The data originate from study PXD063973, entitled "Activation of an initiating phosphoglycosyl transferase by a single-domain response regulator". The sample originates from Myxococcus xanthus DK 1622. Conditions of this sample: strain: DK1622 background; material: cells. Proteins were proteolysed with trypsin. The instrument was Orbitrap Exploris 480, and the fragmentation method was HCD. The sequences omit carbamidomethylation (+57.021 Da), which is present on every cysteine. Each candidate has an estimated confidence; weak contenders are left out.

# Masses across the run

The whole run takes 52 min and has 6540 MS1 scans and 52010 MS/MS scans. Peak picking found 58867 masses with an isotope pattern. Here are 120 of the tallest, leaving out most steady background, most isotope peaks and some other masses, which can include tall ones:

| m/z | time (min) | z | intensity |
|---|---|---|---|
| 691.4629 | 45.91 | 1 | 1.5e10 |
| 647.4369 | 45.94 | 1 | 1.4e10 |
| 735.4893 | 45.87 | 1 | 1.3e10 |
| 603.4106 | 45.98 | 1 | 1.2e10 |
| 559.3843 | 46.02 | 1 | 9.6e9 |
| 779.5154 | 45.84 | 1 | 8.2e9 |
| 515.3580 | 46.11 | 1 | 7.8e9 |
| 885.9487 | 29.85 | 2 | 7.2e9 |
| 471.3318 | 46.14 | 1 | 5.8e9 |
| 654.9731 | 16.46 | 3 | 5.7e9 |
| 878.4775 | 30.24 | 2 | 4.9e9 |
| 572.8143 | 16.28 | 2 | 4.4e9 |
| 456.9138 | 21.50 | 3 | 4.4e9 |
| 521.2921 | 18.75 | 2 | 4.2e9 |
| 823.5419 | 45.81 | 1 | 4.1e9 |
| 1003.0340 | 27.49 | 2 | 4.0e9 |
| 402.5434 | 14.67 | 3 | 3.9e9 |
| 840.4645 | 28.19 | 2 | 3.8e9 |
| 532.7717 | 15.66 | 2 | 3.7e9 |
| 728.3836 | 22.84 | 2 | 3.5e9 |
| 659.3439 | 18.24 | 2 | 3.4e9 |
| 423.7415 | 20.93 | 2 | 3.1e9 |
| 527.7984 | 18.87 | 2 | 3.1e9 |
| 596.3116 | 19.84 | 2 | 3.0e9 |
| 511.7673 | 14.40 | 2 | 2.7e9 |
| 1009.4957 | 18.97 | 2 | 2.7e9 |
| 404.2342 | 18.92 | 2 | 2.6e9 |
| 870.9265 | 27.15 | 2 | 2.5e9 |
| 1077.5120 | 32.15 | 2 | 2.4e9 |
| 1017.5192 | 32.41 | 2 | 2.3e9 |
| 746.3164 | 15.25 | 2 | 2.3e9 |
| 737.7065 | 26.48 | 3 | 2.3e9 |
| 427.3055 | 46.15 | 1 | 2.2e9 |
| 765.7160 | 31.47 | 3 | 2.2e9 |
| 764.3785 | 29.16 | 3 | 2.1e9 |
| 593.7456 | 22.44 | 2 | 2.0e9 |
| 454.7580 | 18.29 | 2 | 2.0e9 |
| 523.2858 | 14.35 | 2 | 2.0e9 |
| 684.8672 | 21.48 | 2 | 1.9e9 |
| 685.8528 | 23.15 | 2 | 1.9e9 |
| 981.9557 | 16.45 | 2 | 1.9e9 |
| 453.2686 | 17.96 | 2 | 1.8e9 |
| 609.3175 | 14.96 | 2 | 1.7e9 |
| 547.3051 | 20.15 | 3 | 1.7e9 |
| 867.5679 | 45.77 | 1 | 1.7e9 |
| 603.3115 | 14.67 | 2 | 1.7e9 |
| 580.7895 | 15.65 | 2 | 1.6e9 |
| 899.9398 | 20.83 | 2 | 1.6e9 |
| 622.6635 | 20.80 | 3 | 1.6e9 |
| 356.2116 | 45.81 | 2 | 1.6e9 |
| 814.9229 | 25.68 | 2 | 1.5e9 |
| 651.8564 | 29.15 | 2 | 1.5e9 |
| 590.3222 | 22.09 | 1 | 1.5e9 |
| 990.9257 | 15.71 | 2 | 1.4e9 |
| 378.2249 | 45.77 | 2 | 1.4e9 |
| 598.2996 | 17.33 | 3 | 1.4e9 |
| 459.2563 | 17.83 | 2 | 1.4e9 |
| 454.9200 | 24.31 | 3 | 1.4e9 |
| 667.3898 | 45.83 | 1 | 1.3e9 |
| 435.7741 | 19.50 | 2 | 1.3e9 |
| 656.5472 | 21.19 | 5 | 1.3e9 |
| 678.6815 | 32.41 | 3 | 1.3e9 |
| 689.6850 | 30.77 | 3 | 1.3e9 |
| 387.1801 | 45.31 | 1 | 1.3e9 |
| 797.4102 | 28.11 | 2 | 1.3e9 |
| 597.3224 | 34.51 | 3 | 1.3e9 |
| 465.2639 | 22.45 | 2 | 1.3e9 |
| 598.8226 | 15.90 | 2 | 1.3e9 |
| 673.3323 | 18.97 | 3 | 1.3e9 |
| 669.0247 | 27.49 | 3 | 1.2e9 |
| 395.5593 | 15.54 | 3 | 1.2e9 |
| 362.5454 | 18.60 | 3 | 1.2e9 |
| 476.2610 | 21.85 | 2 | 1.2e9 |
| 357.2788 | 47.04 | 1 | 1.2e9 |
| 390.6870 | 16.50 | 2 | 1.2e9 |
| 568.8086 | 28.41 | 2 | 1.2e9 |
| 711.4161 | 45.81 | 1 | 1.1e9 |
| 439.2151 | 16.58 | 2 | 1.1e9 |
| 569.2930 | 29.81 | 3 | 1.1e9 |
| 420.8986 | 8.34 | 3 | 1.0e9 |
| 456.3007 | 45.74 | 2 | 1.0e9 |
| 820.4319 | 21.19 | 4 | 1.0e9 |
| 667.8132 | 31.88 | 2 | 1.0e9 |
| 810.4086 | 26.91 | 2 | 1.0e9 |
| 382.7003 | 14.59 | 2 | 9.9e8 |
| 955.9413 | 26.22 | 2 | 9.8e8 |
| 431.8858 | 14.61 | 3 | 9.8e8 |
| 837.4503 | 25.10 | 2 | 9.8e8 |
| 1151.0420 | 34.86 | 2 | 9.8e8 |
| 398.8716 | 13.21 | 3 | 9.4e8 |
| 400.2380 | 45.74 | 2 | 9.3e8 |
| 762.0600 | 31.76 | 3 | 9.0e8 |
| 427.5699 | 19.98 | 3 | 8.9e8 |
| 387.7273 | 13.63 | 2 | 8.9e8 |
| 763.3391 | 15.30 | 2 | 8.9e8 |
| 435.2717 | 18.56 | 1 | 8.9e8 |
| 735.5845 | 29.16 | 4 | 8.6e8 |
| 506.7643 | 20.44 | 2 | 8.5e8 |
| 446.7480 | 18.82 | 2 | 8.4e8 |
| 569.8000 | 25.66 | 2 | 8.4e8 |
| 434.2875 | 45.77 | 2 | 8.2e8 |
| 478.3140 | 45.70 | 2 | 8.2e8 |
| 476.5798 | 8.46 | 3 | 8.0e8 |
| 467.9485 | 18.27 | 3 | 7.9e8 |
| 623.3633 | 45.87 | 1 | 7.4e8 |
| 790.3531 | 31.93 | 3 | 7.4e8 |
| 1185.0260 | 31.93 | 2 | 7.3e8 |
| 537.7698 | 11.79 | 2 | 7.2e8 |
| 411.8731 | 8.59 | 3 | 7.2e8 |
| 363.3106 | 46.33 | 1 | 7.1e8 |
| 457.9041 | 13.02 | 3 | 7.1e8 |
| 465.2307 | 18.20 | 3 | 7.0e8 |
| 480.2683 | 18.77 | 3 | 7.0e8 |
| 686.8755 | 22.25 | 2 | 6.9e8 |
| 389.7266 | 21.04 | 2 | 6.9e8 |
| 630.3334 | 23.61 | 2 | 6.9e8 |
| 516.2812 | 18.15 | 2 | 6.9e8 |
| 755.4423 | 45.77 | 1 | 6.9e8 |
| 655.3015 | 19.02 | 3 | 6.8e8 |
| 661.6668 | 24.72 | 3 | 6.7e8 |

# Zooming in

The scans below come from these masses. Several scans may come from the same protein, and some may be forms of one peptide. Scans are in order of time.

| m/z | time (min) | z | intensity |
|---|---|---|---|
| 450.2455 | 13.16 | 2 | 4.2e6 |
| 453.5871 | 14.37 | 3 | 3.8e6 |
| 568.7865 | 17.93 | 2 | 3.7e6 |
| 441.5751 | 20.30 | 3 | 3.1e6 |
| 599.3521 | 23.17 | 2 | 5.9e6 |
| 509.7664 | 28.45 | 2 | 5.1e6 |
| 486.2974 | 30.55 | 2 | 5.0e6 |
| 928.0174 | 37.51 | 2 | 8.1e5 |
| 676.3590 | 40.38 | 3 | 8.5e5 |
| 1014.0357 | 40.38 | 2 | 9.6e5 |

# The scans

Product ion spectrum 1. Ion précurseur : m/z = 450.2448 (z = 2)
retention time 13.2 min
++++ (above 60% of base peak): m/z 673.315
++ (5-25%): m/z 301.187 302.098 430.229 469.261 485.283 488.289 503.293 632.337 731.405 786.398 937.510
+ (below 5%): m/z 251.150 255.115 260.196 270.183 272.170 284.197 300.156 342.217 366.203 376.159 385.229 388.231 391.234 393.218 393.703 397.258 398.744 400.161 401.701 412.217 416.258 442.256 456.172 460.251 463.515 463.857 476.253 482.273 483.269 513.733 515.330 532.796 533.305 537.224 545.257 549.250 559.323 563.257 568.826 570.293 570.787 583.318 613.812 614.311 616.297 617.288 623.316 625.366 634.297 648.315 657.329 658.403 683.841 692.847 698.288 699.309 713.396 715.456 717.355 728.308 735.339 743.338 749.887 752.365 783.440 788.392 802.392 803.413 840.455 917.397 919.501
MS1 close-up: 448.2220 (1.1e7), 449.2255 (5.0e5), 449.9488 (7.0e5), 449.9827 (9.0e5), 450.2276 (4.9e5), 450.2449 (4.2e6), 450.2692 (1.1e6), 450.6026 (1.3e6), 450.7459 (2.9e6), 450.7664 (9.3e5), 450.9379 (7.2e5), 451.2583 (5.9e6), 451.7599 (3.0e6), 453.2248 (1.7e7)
Rank 1: LIGADEGPK, probability 0.99
Source protein: DNA primase (dnaG, P50070)
Peak identities: 301.187: y3, 430.229: y4, 545.257: y5, 616.297: y6, 673.315: y7, 786.398: y8, 393.703: y8^2, 284.197: b3, 412.217: y4-H2O, 302.098: internal-DEG

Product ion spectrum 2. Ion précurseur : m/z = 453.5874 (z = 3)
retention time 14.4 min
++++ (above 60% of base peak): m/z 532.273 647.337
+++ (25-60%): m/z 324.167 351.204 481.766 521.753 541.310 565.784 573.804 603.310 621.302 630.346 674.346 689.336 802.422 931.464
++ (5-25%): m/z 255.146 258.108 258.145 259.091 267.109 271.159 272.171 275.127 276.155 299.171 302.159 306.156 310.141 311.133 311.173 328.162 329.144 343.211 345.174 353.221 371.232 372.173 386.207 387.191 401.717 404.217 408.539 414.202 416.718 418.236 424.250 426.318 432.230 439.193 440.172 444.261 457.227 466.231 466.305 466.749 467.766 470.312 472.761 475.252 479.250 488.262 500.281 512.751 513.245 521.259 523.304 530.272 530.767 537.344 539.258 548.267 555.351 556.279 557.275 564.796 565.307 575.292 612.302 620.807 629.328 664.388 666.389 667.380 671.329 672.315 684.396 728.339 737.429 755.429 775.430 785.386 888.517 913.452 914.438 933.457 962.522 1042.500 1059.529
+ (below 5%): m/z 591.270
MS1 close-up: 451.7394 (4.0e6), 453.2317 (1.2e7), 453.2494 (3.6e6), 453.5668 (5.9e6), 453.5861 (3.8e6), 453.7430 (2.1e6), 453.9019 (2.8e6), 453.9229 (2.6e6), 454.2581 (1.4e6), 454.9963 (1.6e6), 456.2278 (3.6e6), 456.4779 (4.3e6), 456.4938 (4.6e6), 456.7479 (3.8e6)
Rank 1: VLEELKPASSGTK, probability 0.90
Source protein: DNA primase (dnaG, P50070)
Peak identities: 479.250: y5, 647.337: y7, 775.430: y8, 888.517: y9, 573.804: y11^2, 630.346: y12^2, 532.273: y6-H2O, 629.328: y7-H2O, 500.281: y10-H2O^2, 564.796: y11-H2O^2
Probable second peptide in the scan: EKLLAEAAGAQEK/3 at m/z 453.25, with 258.145: b2, 276.155: y2, 371.232: b3, 404.217: y3, 475.252: y4, 555.351: b5, 603.310: y6, 674.346: y7, 684.396: b6, 755.429: b7

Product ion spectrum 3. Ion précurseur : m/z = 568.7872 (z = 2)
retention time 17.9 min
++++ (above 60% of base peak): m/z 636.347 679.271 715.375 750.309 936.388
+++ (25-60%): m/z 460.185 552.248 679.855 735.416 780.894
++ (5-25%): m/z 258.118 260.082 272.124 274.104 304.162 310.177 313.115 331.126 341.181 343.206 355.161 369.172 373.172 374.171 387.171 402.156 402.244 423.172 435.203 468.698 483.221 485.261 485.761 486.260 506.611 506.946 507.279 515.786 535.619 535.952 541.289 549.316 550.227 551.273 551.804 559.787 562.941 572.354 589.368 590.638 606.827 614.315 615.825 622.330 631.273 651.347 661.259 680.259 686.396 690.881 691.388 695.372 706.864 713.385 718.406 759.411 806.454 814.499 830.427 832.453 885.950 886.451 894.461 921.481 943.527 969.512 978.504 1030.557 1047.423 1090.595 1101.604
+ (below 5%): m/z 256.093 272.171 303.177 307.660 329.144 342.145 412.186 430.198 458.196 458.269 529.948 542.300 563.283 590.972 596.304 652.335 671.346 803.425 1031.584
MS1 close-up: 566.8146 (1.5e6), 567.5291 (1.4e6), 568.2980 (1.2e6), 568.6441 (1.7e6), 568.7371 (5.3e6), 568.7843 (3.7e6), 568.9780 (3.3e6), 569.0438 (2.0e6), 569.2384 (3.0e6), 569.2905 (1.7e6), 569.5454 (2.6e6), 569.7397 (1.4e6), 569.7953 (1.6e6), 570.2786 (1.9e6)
Rank 1: ASGDAVSFVQR, probability 0.99
Source protein: DNA primase (dnaG, P50070)
Peak identities: 303.177: y2, 402.244: y3, 549.316: y4, 636.347: y5, 735.416: y6, 806.454: y7, 921.481: y8, 978.504: y9, 331.126: b4, 313.115: b4-H2O, 483.221: b6-H2O, 559.787: precursor-H2O^2
Probable second peptide in the scan: VGDTIQVMAGAEASEKNPATKR/4 at m/z 569.04, with 272.124: b3, 373.172: b4, 486.260: b5, 572.354: y5, 614.315: b6, 686.396: y6, 713.385: b7, 1101.604: y10

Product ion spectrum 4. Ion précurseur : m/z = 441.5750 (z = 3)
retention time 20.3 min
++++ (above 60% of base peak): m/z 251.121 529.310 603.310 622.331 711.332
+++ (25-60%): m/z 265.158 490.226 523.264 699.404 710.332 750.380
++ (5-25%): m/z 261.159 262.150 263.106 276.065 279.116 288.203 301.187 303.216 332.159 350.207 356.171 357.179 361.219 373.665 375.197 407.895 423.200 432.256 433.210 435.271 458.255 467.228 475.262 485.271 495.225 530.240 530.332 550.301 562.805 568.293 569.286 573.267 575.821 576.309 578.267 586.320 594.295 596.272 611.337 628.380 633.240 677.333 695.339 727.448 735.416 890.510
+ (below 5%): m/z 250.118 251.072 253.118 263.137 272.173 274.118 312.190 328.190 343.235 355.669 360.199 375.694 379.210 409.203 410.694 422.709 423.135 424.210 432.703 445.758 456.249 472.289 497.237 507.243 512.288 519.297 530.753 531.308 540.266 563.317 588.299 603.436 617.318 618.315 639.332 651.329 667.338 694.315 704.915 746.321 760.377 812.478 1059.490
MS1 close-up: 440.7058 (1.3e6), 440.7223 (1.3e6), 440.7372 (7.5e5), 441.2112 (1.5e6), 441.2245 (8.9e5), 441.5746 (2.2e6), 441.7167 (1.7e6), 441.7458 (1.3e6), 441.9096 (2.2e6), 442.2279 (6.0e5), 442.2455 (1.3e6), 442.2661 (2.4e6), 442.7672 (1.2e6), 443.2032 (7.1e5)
Rank 1: TPSFYVVPEKR, probability 0.99
Source protein: DNA primase (dnaG, P50070)
Peak identities: 303.216: y2, 432.256: y3, 529.310: y4, 265.158: y4^2, 628.380: y5, 727.448: y6, 890.510: y7, 445.758: y7^2, 519.297: y8^2, 562.805: y9^2, 611.337: y10^2, 407.895: y10^3, 433.210: b4, 596.272: b5, 695.339: b6, 512.288: y4-NH3, 578.267: b5-H2O, 677.333: b6-H2O, 332.159: internal-PSF, 495.225: internal-PSFY, 497.237: internal-SFYV, 594.295: internal-PSFYV

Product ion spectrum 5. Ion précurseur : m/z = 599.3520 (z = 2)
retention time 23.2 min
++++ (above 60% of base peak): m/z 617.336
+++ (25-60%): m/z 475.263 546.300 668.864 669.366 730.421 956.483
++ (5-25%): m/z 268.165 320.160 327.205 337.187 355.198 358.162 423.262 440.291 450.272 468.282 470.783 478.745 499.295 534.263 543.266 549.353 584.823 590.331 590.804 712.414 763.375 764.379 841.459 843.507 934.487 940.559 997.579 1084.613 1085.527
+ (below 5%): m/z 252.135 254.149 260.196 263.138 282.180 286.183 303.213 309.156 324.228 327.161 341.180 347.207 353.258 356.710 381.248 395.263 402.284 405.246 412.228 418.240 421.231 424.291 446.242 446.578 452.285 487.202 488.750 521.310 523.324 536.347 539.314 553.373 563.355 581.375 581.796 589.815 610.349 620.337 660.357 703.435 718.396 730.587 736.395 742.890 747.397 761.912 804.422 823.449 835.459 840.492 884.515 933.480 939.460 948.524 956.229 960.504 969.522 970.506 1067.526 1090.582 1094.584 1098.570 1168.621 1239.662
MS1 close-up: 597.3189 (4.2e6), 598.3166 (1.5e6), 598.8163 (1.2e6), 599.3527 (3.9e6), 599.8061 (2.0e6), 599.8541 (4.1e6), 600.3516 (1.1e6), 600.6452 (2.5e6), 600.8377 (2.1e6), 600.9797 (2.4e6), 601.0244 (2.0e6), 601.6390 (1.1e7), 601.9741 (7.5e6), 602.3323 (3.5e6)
Rank 1: LSGPLLAAGATAR, probability 0.99
Source protein: DNA primase (dnaG, P50070)
Peak identities: 347.207: y3, 418.240: y4, 475.263: y5, 546.300: y6, 617.336: y7, 730.421: y8, 843.507: y9, 940.559: y10, 470.783: y10^2, 997.579: y11, 499.295: y11^2, 1084.613: y12, 355.198: b4, 468.282: b5, 712.414: y8-H2O, 356.710: y8-H2O^2, 337.187: b4-H2O, 450.272: b5-H2O, 563.355: b6-H2O, 327.205: a4, 268.165: internal-GPL, 324.228: internal-PLL, 381.248: internal-GPLL, 395.263: internal-PLLA, 523.324: internal-PLLAAG

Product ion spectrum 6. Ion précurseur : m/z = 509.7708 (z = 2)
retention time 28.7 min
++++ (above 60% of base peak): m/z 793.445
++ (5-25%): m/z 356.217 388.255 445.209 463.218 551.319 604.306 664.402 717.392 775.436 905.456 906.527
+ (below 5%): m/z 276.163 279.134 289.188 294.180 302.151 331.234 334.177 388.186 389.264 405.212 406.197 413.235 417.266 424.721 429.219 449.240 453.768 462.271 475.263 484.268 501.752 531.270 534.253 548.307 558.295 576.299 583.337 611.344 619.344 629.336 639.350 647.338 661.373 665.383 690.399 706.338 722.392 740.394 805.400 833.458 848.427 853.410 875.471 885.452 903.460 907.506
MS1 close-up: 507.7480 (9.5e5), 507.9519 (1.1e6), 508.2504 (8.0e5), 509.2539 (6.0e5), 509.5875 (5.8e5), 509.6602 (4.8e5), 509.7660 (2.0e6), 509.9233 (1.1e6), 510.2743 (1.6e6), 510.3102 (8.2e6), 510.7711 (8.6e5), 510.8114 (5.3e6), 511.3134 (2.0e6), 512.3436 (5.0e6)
Rank 1: LGMLEWAAK, probability 0.90
Source protein: DNA primase (dnaG, P50070)
Peak identities: 289.188: y3, 475.263: y4, 604.306: y5, 717.392: y6, 848.427: y7, 424.721: y7^2, 905.456: y8, 302.151: b3
Probable second peptide in the scan: LIELYGLAK/2 at m/z 510.31, with 331.234: y3, 356.217: b3, 388.255: y4, 551.319: y5, 664.402: y6, 793.445: y7, 906.527: y8

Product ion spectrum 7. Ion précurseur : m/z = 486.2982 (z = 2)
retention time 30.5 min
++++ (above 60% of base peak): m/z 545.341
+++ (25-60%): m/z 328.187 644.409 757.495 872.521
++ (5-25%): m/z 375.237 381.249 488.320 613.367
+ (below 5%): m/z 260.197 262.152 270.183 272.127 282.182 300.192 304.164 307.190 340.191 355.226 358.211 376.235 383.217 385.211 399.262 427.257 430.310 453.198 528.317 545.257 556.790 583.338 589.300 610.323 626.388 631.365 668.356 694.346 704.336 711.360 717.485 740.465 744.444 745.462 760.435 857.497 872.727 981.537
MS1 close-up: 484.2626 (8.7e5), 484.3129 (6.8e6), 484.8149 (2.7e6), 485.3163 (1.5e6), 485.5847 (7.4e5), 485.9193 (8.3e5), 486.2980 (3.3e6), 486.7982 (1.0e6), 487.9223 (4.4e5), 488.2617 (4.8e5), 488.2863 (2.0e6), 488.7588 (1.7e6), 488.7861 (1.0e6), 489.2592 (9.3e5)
Rank 1: VDLVGLISR, probability 0.99
Source protein: DNA primase (dnaG, P50070)
Peak identities: 262.152: y2, 375.237: y3, 488.320: y4, 545.341: y5, 644.409: y6, 757.495: y7, 872.521: y8, 328.187: b3, 427.257: b4, 358.211: y3-NH3, 528.317: y5-NH3, 740.465: y7-NH3, 300.192: a3, 399.262: a4, 270.183: internal-LVG, 385.211: internal-DLVG

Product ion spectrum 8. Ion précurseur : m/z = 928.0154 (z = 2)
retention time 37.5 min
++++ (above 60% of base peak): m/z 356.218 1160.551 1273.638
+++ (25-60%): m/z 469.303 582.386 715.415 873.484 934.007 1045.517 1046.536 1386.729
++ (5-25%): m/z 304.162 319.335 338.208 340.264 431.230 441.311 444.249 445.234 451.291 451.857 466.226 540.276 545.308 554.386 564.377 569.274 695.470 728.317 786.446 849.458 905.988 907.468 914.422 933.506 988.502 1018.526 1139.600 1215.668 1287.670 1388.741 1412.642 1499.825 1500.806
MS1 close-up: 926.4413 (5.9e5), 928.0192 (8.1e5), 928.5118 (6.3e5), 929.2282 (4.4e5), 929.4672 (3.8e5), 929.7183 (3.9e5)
Rank 1: ELILLLDGDSAGLAAVER, probability 0.99
Source protein: DNA primase (dnaG, P50070)
Peak identities: 304.162: y2, 545.308: y5, 715.415: y7, 786.446: y8, 873.484: y9, 988.502: y10, 1045.517: y11, 1160.551: y12, 1273.638: y13, 1386.729: y14, 1499.825: y15, 356.218: b3, 469.303: b4, 582.386: b5, 695.470: b6, 338.208: b3-H2O, 451.291: b4-H2O, 564.377: b5-H2O

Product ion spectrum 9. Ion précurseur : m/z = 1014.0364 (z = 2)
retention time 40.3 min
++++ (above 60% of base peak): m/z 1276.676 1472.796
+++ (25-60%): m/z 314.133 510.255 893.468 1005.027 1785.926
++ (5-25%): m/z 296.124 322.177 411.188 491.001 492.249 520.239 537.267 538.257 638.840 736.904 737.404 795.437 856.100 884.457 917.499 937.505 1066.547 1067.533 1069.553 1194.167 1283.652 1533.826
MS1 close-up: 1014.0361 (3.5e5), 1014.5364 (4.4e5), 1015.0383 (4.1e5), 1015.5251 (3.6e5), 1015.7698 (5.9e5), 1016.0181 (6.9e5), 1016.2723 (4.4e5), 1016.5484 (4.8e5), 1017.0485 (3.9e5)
Rank 1: QLPSEPVPLEAAFLSICR, probability 0.90
Source protein: DNA primase (dnaG, P50070)
Peak identities: 937.505: y8, 1066.547: y9, 1276.676: y11, 638.840: y11^2, 1472.796: y13, 736.904: y13^2, 1785.926: y16, 893.468: y16^2, 884.457: y16-H2O^2, 322.177: b3-NH3, 537.267: b5-H2O, 538.257: b5-NH3, 1005.027: precursor-H2O^2, 411.188: internal-PSEP, 510.255: internal-PSEPV, 737.404: y13^2 M+1

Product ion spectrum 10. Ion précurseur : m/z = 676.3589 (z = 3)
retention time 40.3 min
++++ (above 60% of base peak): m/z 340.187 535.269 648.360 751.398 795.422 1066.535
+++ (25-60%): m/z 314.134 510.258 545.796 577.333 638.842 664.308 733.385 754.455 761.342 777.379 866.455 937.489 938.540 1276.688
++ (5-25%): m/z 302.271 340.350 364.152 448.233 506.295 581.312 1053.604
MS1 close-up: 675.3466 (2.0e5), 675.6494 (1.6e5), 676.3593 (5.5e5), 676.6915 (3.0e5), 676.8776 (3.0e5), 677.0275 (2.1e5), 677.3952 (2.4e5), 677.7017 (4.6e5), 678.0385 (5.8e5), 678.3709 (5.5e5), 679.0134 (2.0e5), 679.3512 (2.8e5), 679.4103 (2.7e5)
The same neutral mass as scan 9, at another charge and at about the same time. The peaks in common include scan 9's y8, y9, y11 and y11^2.
Rank 1: QLPSEPVPLEAAFLSICR, probability 0.90
Source protein: DNA primase (dnaG, P50070)
Peak identities: 448.233: y3, 535.269: y4, 648.360: y5, 795.422: y6, 866.455: y7, 937.489: y8, 1066.535: y9, 1276.688: y11, 638.842: y11^2, 751.398: b7, 581.312: y10-H2O^2, 733.385: b7-H2O, 314.134: internal-PSE, 340.187: internal-PLE, 510.258: internal-PSEPV

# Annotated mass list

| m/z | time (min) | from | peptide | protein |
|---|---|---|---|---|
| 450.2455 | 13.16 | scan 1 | LIGADEGPK | dnaG |
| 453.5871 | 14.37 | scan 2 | VLEELKPASSGTK | dnaG |
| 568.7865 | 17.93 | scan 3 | ASGDAVSFVQR | dnaG |
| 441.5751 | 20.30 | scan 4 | TPSFYVVPEKR | dnaG |
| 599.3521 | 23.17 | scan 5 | LSGPLLAAGATAR | dnaG |
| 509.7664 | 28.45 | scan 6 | LGMLEWAAK | dnaG |
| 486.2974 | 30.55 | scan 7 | VDLVGLISR | dnaG |
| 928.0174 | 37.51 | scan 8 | ELILLLDGDSAGLAAVER | dnaG |
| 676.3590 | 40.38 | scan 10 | QLPSEPVPLEAAFLSICR | dnaG |
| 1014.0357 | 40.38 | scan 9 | QLPSEPVPLEAAFLSICR | dnaG |

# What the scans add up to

- Scans 1, 2, 3, 4, 5, 6, 7, 8, 9 and 10: 9 peptides of DNA primase (dnaG, P50070). These scans cover residues 17-25, 47-57, 66-76, 171-179, 218-226, 301-331, 523-540 and 588-600 of its 606 residues.